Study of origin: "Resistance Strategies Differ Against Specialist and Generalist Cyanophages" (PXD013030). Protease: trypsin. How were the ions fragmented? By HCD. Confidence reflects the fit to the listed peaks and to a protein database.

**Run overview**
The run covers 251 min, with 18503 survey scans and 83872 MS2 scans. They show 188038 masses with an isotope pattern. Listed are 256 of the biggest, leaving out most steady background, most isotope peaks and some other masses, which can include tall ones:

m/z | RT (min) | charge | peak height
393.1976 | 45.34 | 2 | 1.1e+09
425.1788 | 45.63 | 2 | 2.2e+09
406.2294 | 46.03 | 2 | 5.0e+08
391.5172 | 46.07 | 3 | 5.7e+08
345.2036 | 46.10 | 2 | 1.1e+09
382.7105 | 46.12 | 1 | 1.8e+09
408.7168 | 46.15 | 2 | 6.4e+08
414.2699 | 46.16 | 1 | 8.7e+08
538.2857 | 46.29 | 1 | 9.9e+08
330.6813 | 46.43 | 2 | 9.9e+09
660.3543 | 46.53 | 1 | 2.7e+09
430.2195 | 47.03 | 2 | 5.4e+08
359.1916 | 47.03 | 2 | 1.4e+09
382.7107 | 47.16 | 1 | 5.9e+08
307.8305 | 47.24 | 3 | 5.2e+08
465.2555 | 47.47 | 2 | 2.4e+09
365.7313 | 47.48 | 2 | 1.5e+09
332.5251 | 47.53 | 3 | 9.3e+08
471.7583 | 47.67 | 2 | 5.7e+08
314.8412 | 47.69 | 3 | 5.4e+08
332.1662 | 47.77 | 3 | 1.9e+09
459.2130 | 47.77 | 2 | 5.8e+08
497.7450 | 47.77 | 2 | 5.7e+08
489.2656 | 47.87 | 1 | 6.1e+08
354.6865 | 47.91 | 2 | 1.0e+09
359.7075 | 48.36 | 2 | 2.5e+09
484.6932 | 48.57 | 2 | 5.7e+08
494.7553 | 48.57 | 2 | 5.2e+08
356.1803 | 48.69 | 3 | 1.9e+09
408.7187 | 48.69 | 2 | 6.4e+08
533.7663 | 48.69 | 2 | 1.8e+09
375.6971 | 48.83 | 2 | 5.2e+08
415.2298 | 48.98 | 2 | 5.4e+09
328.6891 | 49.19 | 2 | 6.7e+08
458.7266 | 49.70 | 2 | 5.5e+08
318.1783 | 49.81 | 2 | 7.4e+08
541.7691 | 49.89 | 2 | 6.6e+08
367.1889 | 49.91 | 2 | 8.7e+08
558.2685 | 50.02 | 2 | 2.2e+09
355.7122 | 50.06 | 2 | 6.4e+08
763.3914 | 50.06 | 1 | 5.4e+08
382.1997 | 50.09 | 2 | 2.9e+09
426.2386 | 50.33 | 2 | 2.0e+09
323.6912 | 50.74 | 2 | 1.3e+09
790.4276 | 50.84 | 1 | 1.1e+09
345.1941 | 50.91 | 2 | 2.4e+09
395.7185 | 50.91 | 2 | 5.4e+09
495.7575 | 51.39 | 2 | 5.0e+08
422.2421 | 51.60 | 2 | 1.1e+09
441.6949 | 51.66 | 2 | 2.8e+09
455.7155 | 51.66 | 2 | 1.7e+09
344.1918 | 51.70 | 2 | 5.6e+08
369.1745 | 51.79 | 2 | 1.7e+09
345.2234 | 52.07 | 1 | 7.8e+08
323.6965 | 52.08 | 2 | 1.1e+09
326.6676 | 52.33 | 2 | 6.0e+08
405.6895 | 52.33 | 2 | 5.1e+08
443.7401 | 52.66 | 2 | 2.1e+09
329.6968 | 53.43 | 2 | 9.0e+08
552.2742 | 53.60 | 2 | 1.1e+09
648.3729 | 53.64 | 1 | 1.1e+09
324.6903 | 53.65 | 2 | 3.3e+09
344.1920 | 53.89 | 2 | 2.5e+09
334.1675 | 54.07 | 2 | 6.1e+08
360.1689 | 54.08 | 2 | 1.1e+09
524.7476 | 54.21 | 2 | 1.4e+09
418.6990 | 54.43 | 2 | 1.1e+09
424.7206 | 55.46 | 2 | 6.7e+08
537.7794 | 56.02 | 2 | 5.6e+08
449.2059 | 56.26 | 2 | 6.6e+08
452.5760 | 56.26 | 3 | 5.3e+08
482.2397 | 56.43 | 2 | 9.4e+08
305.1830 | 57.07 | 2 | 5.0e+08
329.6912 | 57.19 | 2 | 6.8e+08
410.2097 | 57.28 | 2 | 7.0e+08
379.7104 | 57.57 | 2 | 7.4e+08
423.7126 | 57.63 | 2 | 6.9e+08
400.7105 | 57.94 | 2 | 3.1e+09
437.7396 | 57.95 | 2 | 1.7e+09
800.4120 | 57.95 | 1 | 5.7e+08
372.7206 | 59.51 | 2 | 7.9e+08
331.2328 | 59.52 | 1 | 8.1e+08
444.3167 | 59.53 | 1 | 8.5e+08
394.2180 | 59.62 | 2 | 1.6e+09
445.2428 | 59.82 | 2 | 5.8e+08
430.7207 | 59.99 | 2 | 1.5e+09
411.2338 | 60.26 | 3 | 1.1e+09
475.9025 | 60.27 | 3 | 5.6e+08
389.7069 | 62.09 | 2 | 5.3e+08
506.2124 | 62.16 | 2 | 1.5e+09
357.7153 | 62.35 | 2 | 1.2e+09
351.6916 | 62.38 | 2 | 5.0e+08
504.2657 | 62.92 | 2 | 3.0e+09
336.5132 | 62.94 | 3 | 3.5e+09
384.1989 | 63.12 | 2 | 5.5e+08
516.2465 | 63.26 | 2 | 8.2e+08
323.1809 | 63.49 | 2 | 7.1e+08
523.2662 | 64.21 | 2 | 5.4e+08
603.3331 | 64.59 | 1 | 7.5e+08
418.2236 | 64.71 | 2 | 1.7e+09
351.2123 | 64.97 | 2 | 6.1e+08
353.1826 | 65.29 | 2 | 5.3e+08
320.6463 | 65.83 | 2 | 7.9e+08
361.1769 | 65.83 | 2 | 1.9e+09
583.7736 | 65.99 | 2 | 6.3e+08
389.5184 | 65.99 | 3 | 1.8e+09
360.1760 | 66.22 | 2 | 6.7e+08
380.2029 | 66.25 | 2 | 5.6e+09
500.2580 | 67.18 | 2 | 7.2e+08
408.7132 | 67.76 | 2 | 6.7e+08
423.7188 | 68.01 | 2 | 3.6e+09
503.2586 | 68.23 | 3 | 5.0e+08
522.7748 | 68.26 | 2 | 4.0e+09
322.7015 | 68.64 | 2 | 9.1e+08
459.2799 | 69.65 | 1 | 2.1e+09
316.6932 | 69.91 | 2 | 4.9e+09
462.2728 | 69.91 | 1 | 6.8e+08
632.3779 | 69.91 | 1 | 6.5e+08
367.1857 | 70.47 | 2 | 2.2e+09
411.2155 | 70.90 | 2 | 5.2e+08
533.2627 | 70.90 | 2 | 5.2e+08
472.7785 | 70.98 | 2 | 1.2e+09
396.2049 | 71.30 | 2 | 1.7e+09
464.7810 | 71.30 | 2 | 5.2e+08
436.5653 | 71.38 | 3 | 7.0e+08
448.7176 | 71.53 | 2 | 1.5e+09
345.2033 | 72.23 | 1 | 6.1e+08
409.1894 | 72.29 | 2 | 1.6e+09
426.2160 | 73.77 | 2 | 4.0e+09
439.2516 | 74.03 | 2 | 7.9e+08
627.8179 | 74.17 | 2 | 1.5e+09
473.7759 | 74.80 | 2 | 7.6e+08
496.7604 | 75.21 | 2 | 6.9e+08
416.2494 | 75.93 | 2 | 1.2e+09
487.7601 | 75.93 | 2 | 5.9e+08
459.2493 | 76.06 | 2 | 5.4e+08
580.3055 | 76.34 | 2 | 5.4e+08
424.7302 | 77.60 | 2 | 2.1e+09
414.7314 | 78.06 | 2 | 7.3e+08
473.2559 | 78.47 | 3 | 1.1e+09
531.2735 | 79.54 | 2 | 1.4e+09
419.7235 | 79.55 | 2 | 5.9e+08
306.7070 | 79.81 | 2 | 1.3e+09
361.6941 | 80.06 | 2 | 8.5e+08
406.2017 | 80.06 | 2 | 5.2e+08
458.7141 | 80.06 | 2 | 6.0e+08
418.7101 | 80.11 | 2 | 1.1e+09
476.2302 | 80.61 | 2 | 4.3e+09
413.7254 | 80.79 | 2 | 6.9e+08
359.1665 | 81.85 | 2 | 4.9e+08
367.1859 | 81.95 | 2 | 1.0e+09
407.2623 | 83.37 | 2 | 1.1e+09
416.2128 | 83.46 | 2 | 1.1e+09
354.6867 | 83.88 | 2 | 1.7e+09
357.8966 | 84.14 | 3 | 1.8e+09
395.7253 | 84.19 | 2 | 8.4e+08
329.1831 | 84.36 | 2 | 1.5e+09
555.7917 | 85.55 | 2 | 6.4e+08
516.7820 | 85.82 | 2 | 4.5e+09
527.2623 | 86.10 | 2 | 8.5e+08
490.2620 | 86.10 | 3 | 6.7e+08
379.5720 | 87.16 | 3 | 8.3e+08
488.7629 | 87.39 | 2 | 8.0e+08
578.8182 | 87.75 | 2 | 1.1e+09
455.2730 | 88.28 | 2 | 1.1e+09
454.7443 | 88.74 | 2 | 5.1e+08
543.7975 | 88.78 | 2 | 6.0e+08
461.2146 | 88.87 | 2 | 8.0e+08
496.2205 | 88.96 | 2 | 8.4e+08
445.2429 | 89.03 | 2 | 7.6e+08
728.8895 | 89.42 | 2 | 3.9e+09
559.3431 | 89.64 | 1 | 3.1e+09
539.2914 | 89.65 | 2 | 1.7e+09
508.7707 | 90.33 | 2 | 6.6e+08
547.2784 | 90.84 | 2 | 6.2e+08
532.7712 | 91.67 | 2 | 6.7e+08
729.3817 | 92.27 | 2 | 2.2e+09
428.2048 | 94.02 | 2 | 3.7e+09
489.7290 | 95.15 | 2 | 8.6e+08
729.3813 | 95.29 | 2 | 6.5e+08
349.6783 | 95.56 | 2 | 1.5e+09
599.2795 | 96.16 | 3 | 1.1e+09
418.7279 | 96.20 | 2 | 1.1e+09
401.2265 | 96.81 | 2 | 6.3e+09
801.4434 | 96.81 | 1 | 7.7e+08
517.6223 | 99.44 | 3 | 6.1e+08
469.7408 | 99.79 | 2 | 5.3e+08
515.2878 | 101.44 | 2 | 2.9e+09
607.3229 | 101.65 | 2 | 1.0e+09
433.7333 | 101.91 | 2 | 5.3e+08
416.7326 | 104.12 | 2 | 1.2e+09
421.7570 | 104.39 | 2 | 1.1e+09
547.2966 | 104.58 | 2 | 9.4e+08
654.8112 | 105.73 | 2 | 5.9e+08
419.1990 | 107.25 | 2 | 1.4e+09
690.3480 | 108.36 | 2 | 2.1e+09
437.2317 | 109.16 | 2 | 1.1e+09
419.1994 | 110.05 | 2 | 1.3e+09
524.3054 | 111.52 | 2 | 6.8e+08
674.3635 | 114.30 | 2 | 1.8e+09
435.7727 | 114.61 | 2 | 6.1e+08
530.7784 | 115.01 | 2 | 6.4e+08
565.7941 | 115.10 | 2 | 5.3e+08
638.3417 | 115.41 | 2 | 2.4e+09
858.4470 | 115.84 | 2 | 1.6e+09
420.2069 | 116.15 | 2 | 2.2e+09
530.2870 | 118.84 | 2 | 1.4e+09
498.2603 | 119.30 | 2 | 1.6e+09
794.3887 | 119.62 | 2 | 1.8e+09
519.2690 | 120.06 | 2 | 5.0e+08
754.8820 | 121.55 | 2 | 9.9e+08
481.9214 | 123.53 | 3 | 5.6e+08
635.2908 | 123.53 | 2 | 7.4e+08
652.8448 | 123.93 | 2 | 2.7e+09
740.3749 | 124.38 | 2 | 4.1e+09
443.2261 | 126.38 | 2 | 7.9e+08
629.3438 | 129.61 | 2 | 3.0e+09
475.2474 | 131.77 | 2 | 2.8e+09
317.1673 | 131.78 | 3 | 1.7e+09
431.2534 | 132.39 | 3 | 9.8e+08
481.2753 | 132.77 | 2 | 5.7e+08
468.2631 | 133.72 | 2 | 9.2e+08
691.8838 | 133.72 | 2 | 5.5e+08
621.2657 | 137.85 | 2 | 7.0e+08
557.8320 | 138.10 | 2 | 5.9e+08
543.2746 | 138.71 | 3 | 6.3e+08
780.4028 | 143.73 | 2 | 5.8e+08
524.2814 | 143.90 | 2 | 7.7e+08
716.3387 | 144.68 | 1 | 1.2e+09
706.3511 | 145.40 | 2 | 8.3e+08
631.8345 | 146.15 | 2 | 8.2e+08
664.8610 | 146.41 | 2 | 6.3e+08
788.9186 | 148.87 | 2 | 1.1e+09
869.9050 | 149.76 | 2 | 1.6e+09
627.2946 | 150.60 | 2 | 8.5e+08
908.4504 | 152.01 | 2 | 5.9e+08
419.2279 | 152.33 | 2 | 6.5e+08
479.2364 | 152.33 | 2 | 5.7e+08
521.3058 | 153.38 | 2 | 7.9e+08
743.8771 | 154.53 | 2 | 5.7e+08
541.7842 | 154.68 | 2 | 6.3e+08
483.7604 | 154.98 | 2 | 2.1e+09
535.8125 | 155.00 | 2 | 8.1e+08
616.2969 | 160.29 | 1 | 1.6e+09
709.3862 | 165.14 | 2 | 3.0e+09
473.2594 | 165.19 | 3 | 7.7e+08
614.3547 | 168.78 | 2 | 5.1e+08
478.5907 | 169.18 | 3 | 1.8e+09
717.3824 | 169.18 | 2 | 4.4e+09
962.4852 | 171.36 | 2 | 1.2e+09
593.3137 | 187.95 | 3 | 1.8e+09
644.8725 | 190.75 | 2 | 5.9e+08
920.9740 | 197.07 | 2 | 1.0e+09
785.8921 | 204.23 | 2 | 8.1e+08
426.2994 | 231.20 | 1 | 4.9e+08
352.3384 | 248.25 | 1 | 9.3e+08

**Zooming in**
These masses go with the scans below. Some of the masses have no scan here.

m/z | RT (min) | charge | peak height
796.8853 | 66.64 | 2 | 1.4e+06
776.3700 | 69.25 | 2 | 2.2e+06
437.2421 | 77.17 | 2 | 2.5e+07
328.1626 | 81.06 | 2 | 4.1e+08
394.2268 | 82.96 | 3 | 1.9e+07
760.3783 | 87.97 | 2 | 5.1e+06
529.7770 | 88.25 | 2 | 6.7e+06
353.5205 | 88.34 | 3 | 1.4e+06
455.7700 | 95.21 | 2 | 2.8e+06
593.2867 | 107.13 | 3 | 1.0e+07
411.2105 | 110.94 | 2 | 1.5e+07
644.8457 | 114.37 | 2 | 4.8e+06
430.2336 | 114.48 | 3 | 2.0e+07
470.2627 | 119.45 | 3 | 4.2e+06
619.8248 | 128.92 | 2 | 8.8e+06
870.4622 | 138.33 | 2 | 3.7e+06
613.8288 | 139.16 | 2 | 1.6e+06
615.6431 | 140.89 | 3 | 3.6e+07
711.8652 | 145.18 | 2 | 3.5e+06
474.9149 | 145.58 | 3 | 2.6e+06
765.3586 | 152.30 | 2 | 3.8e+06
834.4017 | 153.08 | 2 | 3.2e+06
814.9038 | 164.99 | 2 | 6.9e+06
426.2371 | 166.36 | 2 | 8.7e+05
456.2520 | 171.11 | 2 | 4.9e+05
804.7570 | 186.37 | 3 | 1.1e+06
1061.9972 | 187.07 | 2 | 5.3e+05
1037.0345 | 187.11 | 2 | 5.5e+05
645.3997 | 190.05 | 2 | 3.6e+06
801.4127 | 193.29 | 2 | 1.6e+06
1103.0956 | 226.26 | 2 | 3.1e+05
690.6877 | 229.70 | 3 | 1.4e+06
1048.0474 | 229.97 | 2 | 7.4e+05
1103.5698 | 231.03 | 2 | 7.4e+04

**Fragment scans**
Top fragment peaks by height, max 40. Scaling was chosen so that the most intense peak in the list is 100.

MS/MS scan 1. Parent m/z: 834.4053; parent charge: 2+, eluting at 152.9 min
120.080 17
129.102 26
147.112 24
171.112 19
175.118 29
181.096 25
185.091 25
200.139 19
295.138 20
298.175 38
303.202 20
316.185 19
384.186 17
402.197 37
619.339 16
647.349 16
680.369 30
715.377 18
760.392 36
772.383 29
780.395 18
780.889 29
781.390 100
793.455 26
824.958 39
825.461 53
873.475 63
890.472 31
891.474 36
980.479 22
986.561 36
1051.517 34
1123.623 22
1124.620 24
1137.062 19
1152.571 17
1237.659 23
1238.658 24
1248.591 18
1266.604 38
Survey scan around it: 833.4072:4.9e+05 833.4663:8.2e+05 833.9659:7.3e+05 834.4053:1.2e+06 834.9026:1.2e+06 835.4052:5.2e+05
Peak annotations:
402.197 → y4
647.349 → b6
980.479 → b9
1051.517 → b10
1152.571 → b11
1266.604 → b13
384.186 → y4-H2O
1248.591 → b13-H2O
120.080 → imm(F)
Interpretation: EAPVHLFDAATGGPTAN (high)

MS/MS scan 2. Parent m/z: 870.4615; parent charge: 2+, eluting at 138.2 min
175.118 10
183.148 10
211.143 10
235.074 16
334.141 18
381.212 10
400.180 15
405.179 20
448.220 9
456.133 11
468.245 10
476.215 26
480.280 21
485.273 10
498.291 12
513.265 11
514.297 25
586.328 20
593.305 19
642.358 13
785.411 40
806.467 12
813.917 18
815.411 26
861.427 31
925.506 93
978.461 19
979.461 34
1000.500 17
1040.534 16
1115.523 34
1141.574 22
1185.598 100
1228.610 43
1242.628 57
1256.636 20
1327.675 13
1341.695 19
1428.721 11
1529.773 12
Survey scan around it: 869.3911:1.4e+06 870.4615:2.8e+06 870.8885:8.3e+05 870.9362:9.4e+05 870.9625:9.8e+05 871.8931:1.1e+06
Peak annotations:
514.297 → y4
642.358 → y5
925.506 → y8
1040.534 → y9
1141.574 → y10
1242.628 → y11
1341.695 → y12
1428.721 → y13
1529.773 → y14
813.917 → y15++
211.143 → b2
498.291 → b5
815.411 → b8
381.212 → b4-H2O
480.280 → b5-H2O
183.148 → a2
Interpretation: LPTSVTTDPSVQPLRE (very high)

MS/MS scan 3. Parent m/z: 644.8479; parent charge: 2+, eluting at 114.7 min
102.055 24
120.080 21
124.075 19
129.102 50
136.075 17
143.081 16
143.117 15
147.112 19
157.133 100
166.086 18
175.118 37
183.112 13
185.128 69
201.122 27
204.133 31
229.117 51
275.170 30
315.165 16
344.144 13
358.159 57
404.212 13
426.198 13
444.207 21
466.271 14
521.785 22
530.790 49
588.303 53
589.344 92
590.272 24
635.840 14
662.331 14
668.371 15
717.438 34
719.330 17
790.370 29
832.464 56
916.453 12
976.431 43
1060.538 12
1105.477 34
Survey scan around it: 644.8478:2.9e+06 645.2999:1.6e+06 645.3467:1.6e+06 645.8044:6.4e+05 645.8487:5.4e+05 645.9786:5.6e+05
Peak annotations:
175.118 → y1
589.344 → y5
717.438 → y6
832.464 → y7
466.271 → y8++
530.790 → y9++
588.303 → y10++
229.117 → b2
358.159 → b3
521.785 → y9-H2O++
201.122 → a2
635.840 → prec-H2O++
344.144 → DEV internal
102.055 → imm(E)
120.080 → imm(F)
Interpretation: IDEVDKPGFIR (very high)

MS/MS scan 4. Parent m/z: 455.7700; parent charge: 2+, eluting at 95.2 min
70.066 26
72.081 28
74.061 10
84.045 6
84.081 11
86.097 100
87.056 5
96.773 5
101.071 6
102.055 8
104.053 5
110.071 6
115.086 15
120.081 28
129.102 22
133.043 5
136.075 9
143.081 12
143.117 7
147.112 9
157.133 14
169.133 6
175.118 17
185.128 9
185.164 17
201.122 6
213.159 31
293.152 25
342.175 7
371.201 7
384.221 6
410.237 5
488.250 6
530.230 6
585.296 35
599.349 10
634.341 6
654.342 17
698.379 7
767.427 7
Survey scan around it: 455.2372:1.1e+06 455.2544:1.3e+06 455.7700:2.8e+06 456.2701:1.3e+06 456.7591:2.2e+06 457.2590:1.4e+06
Peak annotations:
175.118 → y1
585.296 → y5
293.152 → y5++
698.379 → y6
213.159 → b2
185.164 → a2
70.066 → imm(P)
72.081 → imm(V)
84.045 → imm(E-H2O)
86.097 → imm(L/I)
102.055 → imm(E)
Interpretation: VLIPPSER (high)

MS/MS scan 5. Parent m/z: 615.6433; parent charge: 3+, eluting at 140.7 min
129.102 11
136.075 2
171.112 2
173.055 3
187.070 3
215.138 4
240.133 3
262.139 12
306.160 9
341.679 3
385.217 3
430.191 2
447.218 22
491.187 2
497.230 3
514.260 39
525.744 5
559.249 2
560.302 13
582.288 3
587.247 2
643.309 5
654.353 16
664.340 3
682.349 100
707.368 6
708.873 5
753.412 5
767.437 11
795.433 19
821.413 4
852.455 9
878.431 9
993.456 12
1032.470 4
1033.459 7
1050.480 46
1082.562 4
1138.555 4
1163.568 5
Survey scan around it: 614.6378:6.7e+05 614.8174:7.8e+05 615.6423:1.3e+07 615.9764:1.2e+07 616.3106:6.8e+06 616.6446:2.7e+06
Peak annotations: none made
Interpretation: no reliable match

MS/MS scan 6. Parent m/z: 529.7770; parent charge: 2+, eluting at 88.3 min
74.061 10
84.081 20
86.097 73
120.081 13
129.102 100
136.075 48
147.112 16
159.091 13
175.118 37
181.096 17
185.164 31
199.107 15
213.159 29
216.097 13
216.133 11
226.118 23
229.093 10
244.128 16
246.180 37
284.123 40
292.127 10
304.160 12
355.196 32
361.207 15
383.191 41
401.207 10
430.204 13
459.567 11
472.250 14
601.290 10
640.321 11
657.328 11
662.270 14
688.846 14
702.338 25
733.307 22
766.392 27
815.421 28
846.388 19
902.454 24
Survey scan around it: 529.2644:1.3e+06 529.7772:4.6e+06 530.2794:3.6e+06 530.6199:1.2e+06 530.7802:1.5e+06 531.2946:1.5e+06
Peak annotations:
175.118 → y1
304.160 → y2
472.250 → y4
601.290 → y5
702.338 → y6
815.421 → y7
902.454 → y8
244.128 → b2
226.118 → b2-H2O
640.321 → b6-H2O
129.102 → a1
216.133 → a2
74.061 → imm(T)
86.097 → imm(L/I)
Interpretation: [Carbamidomethyl]-VSLTEAPER (high)

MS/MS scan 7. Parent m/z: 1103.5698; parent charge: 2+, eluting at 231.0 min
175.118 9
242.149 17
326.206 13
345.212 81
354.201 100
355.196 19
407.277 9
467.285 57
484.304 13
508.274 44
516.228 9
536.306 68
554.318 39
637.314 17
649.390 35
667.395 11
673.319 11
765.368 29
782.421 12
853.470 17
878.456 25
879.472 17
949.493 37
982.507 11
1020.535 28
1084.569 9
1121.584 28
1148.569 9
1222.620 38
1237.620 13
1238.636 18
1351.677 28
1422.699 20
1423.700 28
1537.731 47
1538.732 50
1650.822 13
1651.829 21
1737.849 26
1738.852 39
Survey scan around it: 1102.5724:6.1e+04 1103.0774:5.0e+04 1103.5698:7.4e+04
Peak annotations:
345.212 → y3
508.274 → y4
637.314 → y5
765.368 → y6
878.456 → y7
949.493 → y8
1020.535 → y9
1121.584 → y10
1222.620 → y11
1351.677 → y12
1422.699 → y13
1537.731 → y14
1650.822 → y15
1737.849 → y16
982.507 → y18++
242.149 → b3
1084.569 → b11
1238.636 → b13-H2O
1423.700 → y13 iso1
1538.732 → y14 iso1
1651.829 → y15 iso1
1738.852 → y16 iso1
Interpretation: LAGLLSLDAETTAALQEYPTK selected as M+1 (high)

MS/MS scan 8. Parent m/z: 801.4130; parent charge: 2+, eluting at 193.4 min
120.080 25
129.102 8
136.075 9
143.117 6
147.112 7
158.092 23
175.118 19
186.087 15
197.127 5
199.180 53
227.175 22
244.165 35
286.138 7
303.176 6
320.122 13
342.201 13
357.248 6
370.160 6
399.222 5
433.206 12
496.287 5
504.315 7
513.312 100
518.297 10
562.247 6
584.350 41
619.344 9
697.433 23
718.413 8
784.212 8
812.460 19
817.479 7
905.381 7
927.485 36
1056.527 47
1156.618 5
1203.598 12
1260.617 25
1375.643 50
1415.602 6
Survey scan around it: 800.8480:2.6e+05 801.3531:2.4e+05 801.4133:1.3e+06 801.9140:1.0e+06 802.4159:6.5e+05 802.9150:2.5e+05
Peak annotations:
175.118 → y1
303.176 → y2
513.312 → y4
584.350 → y5
697.433 → y6
812.460 → y7
927.485 → y8
1056.527 → y9
1203.598 → y10
1260.617 → y11
1375.643 → y12
227.175 → b2
342.201 → b3
399.222 → b4
905.381 → b8
158.092 → y1-NH3
496.287 → y4-NH3
199.180 → a2
286.138 → LDG internal
320.122 → DGF internal
433.206 → LDGF internal
120.080 → imm(F)
Interpretation: LLDGFEDDLAPLQR (very high)

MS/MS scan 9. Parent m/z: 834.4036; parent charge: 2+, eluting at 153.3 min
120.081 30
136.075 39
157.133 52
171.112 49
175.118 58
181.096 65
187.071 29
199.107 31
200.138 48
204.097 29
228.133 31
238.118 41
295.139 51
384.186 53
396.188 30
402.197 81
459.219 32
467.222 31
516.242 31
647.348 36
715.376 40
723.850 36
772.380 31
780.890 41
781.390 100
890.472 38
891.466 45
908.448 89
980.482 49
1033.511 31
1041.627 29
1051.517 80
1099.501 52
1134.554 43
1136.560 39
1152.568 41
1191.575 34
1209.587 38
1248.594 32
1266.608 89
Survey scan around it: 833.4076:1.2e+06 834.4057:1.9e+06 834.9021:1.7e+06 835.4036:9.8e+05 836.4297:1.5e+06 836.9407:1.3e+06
The same precursor as scan 1 and at about the same time. The peaks in common include that scan's b6, b9, b10, b11, b13 and y4.
Peak annotations:
204.097 → y2
402.197 → y4
459.219 → y5
516.242 → y6
647.348 → b6
980.482 → b9
1051.517 → b10
1152.568 → b11
1209.587 → b12
1266.608 → b13
187.071 → y2-NH3
384.186 → y4-H2O
1033.511 → b10-H2O
1191.575 → b12-H2O
1248.594 → b13-H2O
723.850 → b15-H2O++
171.112 → PT-CO internal
181.096 → PT-H2O internal
199.107 → PT internal
120.081 → imm(F)
Interpretation: EAPVHLFDAATGGPTAN (very high)

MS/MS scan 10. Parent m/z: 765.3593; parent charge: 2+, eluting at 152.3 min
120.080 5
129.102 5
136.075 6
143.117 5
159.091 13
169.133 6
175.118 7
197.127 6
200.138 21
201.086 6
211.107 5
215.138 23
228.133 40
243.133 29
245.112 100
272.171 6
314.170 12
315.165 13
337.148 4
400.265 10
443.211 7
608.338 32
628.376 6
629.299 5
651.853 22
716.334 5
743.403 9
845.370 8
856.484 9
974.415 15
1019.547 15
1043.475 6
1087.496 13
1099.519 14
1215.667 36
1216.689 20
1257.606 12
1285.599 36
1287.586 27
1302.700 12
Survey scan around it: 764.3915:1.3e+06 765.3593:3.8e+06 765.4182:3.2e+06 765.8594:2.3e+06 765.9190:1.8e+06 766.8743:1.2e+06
Peak annotations:
245.112 → y2
716.334 → y5
845.370 → y6
974.415 → y7
1087.496 → y8
1287.586 → y10
243.133 → b2
314.170 → b3
443.211 → b4
1099.519 → b9
1285.599 → b10
215.138 → a2
1257.606 → a10
201.086 → EA internal
159.091 → imm(W)
Interpretation: LEAELEEREWPE (very high)

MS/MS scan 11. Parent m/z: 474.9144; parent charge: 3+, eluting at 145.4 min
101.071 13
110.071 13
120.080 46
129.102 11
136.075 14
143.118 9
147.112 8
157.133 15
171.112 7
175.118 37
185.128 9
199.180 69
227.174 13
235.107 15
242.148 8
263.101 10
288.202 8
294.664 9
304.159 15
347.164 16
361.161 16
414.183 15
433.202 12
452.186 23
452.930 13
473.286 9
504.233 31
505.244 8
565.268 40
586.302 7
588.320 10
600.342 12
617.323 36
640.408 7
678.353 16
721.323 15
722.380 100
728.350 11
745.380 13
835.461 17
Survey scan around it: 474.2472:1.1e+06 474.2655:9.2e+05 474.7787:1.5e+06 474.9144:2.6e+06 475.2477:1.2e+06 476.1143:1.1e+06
Peak annotations:
175.118 → y1
304.159 → y2
433.202 → y3
504.233 → y4
617.323 → y5
745.380 → y6
452.186 → b4
565.268 → b5
678.353 → b6
728.350 → y6-NH3
101.071 → imm(Q)
110.071 → imm(H)
Interpretation: DHQALLQLAEER (very high)

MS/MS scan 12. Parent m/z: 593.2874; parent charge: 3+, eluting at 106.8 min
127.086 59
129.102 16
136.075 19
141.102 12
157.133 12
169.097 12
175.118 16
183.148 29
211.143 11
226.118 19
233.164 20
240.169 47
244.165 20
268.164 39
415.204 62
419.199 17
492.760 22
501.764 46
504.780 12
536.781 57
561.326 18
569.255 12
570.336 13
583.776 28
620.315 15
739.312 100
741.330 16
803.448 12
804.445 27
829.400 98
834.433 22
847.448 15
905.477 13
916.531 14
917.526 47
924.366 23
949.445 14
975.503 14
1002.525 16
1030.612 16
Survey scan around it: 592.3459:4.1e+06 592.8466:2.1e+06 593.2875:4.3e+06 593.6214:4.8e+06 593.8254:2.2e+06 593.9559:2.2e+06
Peak annotations:
829.400 → y7
415.204 → y7++
739.312 → b6
949.445 → b8
129.102 → y1-H2O
569.255 → PQDEV internal
Interpretation: HWQTGEPLPQDEVNK (low)

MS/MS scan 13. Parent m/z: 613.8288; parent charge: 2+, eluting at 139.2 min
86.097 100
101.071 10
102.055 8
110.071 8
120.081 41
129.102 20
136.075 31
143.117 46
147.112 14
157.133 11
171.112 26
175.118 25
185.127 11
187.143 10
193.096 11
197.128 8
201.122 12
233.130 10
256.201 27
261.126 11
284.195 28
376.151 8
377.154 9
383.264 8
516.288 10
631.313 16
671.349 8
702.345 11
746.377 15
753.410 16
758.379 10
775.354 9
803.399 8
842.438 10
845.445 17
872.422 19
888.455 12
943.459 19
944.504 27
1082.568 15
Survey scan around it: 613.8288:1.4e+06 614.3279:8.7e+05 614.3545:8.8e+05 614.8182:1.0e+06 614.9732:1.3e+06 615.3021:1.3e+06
Peak annotations:
175.118 → y1
671.349 → y5
758.379 → y6
872.422 → y7
943.459 → y8
171.112 → b2
284.195 → b3
702.345 → b7-NH3
143.117 → a2
256.201 → a3
157.133 → AL-CO internal
185.127 → AL internal
86.097 → imm(L/I)
136.075 → imm(Y)
Interpretation: VALANSYYLGR (very high)

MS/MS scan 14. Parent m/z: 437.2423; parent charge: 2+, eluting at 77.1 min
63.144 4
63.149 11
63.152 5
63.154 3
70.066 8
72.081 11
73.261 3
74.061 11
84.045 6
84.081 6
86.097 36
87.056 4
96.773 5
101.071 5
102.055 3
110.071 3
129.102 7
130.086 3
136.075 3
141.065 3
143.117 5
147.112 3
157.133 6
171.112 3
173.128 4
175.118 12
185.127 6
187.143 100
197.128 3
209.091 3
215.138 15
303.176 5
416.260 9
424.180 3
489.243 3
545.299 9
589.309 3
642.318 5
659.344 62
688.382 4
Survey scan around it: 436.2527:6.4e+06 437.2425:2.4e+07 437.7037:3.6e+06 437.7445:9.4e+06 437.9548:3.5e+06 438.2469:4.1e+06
Peak annotations:
303.176 → y2
416.260 → y3
545.299 → y4
659.344 → y5
215.138 → b2
642.318 → y5-NH3
197.128 → b2-H2O
74.061 → a1
187.143 → a2
84.045 → imm(E-H2O)
86.097 → imm(L/I)
87.056 → imm(N)
101.071 → imm(Q)
102.055 → imm(E)
Interpretation: TLNELRQ (high)

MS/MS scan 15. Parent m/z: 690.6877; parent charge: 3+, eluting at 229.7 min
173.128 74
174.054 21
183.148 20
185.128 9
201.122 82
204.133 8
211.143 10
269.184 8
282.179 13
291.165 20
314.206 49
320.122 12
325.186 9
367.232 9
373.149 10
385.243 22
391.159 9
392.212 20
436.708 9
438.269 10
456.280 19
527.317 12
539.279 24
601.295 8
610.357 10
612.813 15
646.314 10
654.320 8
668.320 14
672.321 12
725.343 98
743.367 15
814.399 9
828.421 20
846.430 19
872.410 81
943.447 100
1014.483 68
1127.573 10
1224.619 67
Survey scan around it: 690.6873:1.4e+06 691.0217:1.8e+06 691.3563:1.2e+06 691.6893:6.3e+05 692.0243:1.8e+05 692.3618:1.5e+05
Peak annotations:
204.133 → y2
291.165 → y3
392.212 → y4
539.279 → y5
668.320 → y6
725.343 → y7
872.410 → y8
436.708 → y8++
943.447 → y9
1014.483 → y10
1127.573 → y11
1224.619 → y12
612.813 → y12++
201.122 → b2
314.206 → b3
385.243 → b4
456.280 → b5
527.317 → b6
846.430 → b8
367.232 → b4-H2O
438.269 → b5-H2O
610.357 → b7-H2O
828.421 → b8-H2O
173.128 → a2
183.148 → PL-CO internal
185.128 → LA internal
211.143 → PL internal
282.179 → PLA internal
320.122 → TW[Dioxidation] internal
373.149 → ATW[Dioxidation]-H2O internal
391.159 → ATW[Dioxidation] internal
Interpretation: SLLAAATW[Dioxidation]PLAAFGEFTSGK (high)

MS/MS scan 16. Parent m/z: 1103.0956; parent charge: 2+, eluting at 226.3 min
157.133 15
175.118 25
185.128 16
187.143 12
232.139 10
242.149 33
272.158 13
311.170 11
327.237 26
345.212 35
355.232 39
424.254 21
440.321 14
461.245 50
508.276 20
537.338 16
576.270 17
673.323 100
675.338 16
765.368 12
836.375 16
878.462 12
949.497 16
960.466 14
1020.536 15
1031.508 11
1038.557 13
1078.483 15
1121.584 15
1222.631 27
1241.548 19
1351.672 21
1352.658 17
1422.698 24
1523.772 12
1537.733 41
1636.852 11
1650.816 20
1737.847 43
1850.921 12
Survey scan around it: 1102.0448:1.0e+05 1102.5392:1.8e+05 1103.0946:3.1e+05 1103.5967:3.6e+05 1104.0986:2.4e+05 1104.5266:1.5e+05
Peak annotations:
345.212 → y3
508.276 → y4
765.368 → y6
878.462 → y7
949.497 → y8
1020.536 → y9
1121.584 → y10
1222.631 → y11
1351.672 → y12
1422.698 → y13
1537.733 → y14
1650.816 → y15
1737.847 → y16
1850.921 → y17
185.128 → b2
242.149 → b3
355.232 → b4
537.338 → b6-H2O
157.133 → a2
327.237 → a4
Interpretation: LAGLLSLDAETTAALQEYPTK (high)

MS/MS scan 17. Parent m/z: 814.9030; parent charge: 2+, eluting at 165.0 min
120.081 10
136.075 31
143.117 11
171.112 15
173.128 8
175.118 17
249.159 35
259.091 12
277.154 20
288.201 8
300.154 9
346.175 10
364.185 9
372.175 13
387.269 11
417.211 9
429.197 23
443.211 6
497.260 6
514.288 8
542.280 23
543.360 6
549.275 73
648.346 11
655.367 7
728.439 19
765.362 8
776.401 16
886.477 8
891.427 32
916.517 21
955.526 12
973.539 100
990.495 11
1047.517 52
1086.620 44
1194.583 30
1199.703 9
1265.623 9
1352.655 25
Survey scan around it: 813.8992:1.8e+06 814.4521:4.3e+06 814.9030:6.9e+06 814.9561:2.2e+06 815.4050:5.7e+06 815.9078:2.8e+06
Peak annotations:
175.118 → y1
549.275 → y4
648.346 → y5
776.401 → y6
891.427 → y7
990.495 → y8
1047.517 → y9
1194.583 → y10
1265.623 → y11
1352.655 → y12
277.154 → b2
364.185 → b3
346.175 → b3-H2O
417.211 → b4-H2O
249.159 → a2
120.081 → imm(F)
136.075 → imm(Y)
Interpretation: YLSAFGVDQVPYNR (very high)

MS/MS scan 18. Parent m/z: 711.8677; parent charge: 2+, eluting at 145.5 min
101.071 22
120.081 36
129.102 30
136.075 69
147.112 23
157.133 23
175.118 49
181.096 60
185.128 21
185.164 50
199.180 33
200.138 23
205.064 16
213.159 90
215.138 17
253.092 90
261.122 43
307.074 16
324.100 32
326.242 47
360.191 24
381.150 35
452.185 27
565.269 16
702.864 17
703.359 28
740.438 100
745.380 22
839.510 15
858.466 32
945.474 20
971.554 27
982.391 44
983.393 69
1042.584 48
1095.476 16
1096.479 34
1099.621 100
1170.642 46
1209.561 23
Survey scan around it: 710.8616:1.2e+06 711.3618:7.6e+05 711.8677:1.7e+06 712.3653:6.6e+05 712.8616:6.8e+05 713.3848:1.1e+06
The same neutral mass as scan 11, in a different charge state and at about the same time. Shared peaks include that scan's b4, b5, y1 and y6.
Peak annotations:
175.118 → y1
745.380 → y6
858.466 → y7
971.554 → y8
1042.584 → y9
1170.642 → y10
253.092 → b2
381.150 → b3
452.185 → b4
565.269 → b5
702.864 → prec-H2O++
703.359 → prec-NH3++
101.071 → imm(Q)
Interpretation: DHQALLQLAEER (very high)

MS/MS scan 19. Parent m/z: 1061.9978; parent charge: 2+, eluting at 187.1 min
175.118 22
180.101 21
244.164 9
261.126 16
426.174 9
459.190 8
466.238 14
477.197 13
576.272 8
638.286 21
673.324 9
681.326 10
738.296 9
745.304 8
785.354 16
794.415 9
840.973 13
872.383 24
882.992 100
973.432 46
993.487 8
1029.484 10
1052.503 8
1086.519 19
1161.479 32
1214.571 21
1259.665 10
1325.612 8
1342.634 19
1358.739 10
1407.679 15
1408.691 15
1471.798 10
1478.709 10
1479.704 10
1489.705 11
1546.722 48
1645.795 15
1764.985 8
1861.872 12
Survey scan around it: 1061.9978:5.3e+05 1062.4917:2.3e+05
Peak annotations:
175.118 → y1
466.238 → y3
638.286 → y5
785.354 → y6
872.383 → y7
973.432 → y8
1086.519 → y9
1214.571 → y10
1342.634 → y11
1489.705 → y12
1546.722 → y13
1645.795 → y14
1861.872 → y16
261.126 → b2
477.197 → b4
576.272 → b5
1325.612 → y11-NH3
459.190 → b4-H2O
Interpretation: LM[Oxidation]SEVGFQQITSFGDYQR selected as M+1 (very high)

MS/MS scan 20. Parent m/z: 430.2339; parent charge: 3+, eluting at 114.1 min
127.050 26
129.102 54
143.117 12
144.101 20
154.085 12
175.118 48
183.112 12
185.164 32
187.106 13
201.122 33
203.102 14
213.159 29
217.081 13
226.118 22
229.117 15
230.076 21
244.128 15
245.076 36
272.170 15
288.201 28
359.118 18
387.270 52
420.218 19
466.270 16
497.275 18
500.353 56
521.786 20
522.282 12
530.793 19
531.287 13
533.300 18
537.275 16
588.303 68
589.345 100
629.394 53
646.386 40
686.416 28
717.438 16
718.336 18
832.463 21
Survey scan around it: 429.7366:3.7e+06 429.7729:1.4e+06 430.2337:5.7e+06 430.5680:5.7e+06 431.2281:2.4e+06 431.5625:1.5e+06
Same neutral mass as scan 3, at another charge. The peaks in common include scan 3's b2, y1, y5, y6, y7, y8++, y9++ and y10++.
Peak annotations:
175.118 → y1
288.201 → y2
589.345 → y5
717.438 → y6
832.463 → y7
466.270 → y8++
530.793 → y9++
588.303 → y10++
229.117 → b2
521.786 → y9-H2O++
522.282 → y9-NH3++
201.122 → a2
Interpretation: IDEVDKPGFIR (very high)

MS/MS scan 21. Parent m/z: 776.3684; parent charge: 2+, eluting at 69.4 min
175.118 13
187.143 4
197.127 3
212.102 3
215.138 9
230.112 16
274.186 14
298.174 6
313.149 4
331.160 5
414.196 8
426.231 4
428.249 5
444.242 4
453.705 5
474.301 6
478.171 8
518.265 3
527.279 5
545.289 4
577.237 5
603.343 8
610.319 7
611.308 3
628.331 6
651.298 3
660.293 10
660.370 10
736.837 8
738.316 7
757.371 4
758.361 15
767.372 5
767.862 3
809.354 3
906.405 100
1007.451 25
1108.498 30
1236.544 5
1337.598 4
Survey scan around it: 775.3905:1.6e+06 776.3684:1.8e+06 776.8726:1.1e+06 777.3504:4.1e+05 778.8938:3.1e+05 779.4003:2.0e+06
Peak annotations:
175.118 → y1
518.265 → y5
738.316 → y7
809.354 → y8
906.405 → y9
453.705 → y9++
1007.451 → y10
1108.498 → y11
1236.544 → y12
1337.598 → y13
215.138 → b2
444.242 → b4
545.289 → b5
660.293 → y13-H2O++
197.127 → b2-H2O
298.174 → b3-H2O
426.231 → b4-H2O
527.279 → b5-H2O
628.331 → b6-H2O
187.143 → a2
767.372 → prec-H2O++
767.862 → prec-NH3++
212.102 → TQ-H2O internal
230.112 → TQ internal
313.149 → TTQ-H2O internal
331.160 → TTQ internal
Interpretation: LTTQTTPAGM[Dioxidation]SAANR (high)

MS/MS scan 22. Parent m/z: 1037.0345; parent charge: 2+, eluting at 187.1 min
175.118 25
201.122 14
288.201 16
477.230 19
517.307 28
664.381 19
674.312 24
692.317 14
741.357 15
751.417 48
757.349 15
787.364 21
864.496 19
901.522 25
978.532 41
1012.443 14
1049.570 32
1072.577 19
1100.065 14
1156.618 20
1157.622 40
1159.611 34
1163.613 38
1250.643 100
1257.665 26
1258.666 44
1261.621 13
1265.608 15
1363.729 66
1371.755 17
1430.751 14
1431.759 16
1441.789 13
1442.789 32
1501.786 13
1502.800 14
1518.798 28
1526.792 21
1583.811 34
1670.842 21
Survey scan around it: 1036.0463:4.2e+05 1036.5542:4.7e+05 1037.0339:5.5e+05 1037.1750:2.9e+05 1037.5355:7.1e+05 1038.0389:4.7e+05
Peak annotations:
175.118 → y1
288.201 → y2
517.307 → y4
664.381 → y5
864.496 → y7
978.532 → y8
1049.570 → y9
1163.613 → y10
1250.643 → y11
1363.729 → y12
1526.792 → y13
1583.811 → y14
1670.842 → y15
201.122 → b2
692.317 → b7-H2O
Interpretation: LSTTSGYLSNANLSFTQLR (very high)

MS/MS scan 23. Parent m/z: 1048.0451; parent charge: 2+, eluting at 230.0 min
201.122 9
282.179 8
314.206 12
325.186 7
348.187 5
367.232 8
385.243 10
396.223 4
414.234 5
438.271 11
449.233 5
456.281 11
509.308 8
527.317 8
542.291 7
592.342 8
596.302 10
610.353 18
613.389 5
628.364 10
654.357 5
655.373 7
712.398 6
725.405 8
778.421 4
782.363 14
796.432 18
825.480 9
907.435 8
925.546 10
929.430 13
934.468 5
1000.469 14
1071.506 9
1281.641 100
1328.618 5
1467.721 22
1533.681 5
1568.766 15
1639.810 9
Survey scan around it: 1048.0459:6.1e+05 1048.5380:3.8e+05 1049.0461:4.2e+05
Peak annotations: none made
Interpretation: unidentified

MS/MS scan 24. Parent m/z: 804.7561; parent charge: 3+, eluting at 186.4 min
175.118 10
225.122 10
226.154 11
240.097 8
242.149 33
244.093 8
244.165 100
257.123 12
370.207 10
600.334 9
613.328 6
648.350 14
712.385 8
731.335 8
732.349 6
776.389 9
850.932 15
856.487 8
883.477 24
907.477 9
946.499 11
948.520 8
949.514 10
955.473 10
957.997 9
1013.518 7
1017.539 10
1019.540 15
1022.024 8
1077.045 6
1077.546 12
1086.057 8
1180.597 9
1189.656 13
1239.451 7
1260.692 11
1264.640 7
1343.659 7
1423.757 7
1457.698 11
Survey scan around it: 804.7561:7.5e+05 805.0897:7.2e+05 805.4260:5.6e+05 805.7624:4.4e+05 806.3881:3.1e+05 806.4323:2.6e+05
Peak annotations:
244.165 → y2
600.334 → y6
856.487 → y8
1019.540 → y9
1189.656 → y11
1260.692 → y12
1423.757 → y13
850.932 → y15++
907.477 → y16++
957.997 → y17++
1022.024 → y18++
1086.057 → y19++
242.149 → b2
370.207 → b3
712.385 → b6
226.154 → y2-H2O
1013.518 → y18-NH3++
1077.045 → y19-H2O++
1077.546 → y19-NH3++
225.122 → b2-NH3
257.123 → QQ internal
Interpretation: IQQQTINYYAGLYAK[Carbamidomethyl]GALDPK (moderate)

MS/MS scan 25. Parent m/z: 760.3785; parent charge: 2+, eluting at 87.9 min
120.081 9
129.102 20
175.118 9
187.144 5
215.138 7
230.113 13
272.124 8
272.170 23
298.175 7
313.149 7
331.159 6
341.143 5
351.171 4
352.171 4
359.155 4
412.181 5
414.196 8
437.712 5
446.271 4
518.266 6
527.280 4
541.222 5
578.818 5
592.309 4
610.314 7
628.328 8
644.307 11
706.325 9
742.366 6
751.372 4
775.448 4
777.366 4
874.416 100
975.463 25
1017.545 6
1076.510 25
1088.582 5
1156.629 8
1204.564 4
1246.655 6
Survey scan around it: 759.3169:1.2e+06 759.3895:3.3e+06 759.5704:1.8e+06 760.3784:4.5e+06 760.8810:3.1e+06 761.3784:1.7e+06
Compared with scan 21, the neutral mass is about 31.98 Da lighter. Shared peaks include that scan's b2, y1 and y5. Moved by the same mass, divided by the ion's charge: scan 21's y7 to 706.325, y8 to 777.366, y9 to 874.416, y9++ to 437.712, y10 to 975.463.
Peak annotations:
175.118 → y1
518.266 → y5
706.325 → y7
777.366 → y8
874.416 → y9
437.712 → y9++
975.463 → y10
1076.510 → y11
1204.564 → y12
215.138 → b2
644.307 → y13-H2O++
298.175 → b3-H2O
527.280 → b5-H2O
628.328 → b6-H2O
187.144 → a2
751.372 → prec-H2O++
230.113 → TQ internal
313.149 → TTQ-H2O internal
331.159 → TTQ internal
Interpretation: LTTQTTPAGMSAANR (very high)

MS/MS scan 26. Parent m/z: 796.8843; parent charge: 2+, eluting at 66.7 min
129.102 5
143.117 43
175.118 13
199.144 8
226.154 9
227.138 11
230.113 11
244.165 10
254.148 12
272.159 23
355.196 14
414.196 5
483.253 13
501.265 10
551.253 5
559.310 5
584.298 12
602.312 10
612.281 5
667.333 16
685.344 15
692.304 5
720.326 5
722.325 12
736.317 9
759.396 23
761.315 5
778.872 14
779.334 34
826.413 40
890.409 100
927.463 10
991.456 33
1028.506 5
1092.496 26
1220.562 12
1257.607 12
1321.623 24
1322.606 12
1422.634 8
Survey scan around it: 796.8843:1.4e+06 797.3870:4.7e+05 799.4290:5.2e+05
Peak annotations:
175.118 → y1
722.325 → y7
890.409 → y9
991.456 → y10
1092.496 → y11
1220.562 → y12
1321.623 → y13
272.159 → b2
501.265 → b4
602.312 → b5
826.413 → y9-CH4SO
927.463 → y10-CH4SO
1028.506 → y11-CH4SO
1257.607 → y13-CH4SO
254.148 → b2-H2O
355.196 → b3-H2O
483.253 → b4-H2O
584.298 → b5-H2O
685.344 → b6-H2O
143.117 → a1
244.165 → a2
230.113 → TQ internal
Interpretation: [Carbamidomethyl]-LTTQTTPAGM[Oxidation]SAANR (moderate)

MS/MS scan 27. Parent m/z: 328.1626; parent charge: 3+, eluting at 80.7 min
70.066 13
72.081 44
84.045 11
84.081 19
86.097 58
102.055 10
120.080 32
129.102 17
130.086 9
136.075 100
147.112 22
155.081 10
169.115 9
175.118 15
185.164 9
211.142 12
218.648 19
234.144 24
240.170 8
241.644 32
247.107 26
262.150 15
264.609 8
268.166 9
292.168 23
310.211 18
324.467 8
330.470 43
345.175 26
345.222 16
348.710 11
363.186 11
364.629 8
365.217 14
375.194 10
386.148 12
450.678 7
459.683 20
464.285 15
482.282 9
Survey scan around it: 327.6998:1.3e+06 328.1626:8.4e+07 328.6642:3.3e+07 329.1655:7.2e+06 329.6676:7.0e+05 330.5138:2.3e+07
Peak annotations: none made
Interpretation: unknown

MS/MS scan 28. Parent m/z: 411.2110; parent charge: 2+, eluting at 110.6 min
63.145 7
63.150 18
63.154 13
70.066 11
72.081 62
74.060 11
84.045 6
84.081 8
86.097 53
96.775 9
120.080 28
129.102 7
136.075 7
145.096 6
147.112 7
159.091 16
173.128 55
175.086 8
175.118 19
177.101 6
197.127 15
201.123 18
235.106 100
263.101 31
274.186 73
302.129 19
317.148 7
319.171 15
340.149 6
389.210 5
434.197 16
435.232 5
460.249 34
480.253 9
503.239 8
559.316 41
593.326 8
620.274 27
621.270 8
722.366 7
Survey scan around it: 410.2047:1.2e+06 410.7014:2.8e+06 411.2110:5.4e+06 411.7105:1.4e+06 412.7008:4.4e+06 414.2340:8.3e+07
Peak annotations:
175.118 → y1
274.186 → y2
389.210 → y3
460.249 → y4
559.316 → y5
263.101 → b2
235.106 → a2
72.081 → imm(V)
120.080 → imm(F)
Interpretation: DFVADVR (very high)

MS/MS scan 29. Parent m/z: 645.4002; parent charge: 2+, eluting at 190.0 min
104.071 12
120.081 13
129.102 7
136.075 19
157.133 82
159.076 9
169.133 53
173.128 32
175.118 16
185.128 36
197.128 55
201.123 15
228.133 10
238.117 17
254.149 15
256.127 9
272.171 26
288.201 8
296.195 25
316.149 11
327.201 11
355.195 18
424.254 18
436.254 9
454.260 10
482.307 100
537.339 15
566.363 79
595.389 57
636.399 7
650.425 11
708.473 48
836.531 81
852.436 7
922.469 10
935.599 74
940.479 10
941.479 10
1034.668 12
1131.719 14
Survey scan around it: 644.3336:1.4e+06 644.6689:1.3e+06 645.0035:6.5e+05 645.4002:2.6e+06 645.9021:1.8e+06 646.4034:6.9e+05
Peak annotations:
175.118 → y1
272.171 → y2
482.307 → y4
595.389 → y5
708.473 → y6
836.531 → y7
935.599 → y8
1034.668 → y9
1131.719 → y10
566.363 → y10++
159.076 → b2
256.127 → b3
355.195 → b4
454.260 → b5
238.117 → b3-H2O
436.254 → b5-H2O
228.133 → a3
327.201 → a4
636.399 → prec-H2O++
169.133 → PV-CO internal
197.128 → PV internal
296.195 → PVV internal
424.254 → PVVQ internal
537.339 → PVVQL internal
650.425 → PVVQLL internal
Interpretation: GTPVVQLLPIPR (very high)

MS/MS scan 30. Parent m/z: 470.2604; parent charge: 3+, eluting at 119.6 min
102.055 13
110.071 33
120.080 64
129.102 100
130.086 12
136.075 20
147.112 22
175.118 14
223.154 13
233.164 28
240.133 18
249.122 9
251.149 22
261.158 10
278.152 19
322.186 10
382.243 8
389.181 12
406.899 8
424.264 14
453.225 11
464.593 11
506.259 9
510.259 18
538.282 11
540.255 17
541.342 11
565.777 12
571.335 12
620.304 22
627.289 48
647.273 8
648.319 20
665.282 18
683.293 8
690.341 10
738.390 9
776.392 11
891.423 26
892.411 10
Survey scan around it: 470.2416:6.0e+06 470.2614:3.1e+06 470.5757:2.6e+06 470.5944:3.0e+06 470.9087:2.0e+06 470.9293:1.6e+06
Peak annotations: none made
Interpretation: no reliable match

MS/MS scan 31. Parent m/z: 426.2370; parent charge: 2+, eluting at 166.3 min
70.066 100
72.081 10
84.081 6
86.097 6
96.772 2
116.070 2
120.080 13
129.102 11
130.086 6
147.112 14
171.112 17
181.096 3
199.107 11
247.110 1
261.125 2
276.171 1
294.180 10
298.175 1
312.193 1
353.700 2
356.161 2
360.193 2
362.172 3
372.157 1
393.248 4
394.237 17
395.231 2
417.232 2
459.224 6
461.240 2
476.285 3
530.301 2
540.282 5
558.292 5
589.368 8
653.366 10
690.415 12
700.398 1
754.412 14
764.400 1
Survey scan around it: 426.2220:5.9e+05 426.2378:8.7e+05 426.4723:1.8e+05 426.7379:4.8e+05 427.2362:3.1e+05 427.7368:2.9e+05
Peak annotations:
147.112 → y1
294.180 → y2
393.248 → y3
540.282 → y4
653.366 → y5
754.412 → y6
199.107 → b2
312.193 → b3
459.224 → b4
558.292 → b5
129.102 → y1-H2O
130.086 → y1-NH3
276.171 → y2-H2O
476.285 → y4-CH4SO
589.368 → y5-CH4SO
690.415 → y6-CH4SO
181.096 → b2-H2O
171.112 → a2
530.301 → a5
394.237 → prec-CH4SO++
417.232 → prec-H2O++
247.110 → M[Oxidation]V internal
261.125 → LM[Oxidation] internal
360.193 → LM[Oxidation]V internal
362.172 → TLM[Oxidation] internal
461.240 → TLM[Oxidation]V internal
70.066 → imm(P)
72.081 → imm(V)
84.081 → imm(K-NH3)
86.097 → imm(L/I)
120.080 → imm(F)
Interpretation: PTLM[Oxidation]VFK (very high)

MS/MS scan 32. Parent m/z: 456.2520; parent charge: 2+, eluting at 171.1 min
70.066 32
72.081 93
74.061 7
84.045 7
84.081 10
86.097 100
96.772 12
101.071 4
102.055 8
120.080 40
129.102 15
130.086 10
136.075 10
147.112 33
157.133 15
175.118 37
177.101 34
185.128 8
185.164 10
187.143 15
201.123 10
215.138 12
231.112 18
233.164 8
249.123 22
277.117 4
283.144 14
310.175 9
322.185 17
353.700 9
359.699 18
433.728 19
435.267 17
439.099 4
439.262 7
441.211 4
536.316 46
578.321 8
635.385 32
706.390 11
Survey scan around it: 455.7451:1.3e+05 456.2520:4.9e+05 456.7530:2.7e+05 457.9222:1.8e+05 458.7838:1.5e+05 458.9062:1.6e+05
Peak annotations:
175.118 → y1
322.185 → y2
435.267 → y3
536.316 → y4
635.385 → y5
277.117 → b2
102.055 → a1
249.123 → a2
187.143 → TL-CO internal
201.123 → VT internal
215.138 → TL internal
72.081 → imm(V)
74.061 → imm(T)
84.045 → imm(E-H2O)
86.097 → imm(L/I)
120.080 → imm(F)
Interpretation: EFVTLFR (high)

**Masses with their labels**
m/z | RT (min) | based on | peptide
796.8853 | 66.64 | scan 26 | [Carbamidomethyl]-LTTQTTPAGM[Oxidation]SAANR (uncertain)
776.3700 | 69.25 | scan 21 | LTTQTTPAGM[Dioxidation]SAANR
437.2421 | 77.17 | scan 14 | TLNELRQ
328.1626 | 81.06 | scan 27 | no label
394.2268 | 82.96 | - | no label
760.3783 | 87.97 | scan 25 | LTTQTTPAGMSAANR
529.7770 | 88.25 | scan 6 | [Carbamidomethyl]-VSLTEAPER
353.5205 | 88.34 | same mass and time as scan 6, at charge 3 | [Carbamidomethyl]-VSLTEAPER
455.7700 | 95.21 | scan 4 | VLIPPSER
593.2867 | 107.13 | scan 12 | HWQTGEPLPQDEVNK (uncertain)
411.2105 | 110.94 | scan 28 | DFVADVR
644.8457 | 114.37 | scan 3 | IDEVDKPGFIR
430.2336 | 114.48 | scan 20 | IDEVDKPGFIR
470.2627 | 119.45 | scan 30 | no label
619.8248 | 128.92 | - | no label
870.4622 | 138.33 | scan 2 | LPTSVTTDPSVQPLRE
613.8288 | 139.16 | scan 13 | VALANSYYLGR
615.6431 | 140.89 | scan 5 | no label
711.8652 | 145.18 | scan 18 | DHQALLQLAEER
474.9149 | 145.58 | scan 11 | DHQALLQLAEER
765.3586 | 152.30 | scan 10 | LEAELEEREWPE
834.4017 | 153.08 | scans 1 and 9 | EAPVHLFDAATGGPTAN
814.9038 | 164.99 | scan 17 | YLSAFGVDQVPYNR
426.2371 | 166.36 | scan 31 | PTLM[Oxidation]VFK
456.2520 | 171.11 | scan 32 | EFVTLFR
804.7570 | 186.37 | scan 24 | IQQQTINYYAGLYAK[Carbamidomethyl]GALDPK (uncertain)
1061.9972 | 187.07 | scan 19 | LM[Oxidation]SEVGFQQITSFGDYQR selected as M+1
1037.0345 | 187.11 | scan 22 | LSTTSGYLSNANLSFTQLR
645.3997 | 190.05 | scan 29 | GTPVVQLLPIPR
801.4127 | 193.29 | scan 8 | LLDGFEDDLAPLQR
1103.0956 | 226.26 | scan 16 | LAGLLSLDAETTAALQEYPTK
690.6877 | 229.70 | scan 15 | SLLAAATW[Dioxidation]PLAAFGEFTSGK
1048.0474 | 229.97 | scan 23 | no label
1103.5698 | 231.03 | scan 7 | LAGLLSLDAETTAALQEYPTK selected as M+1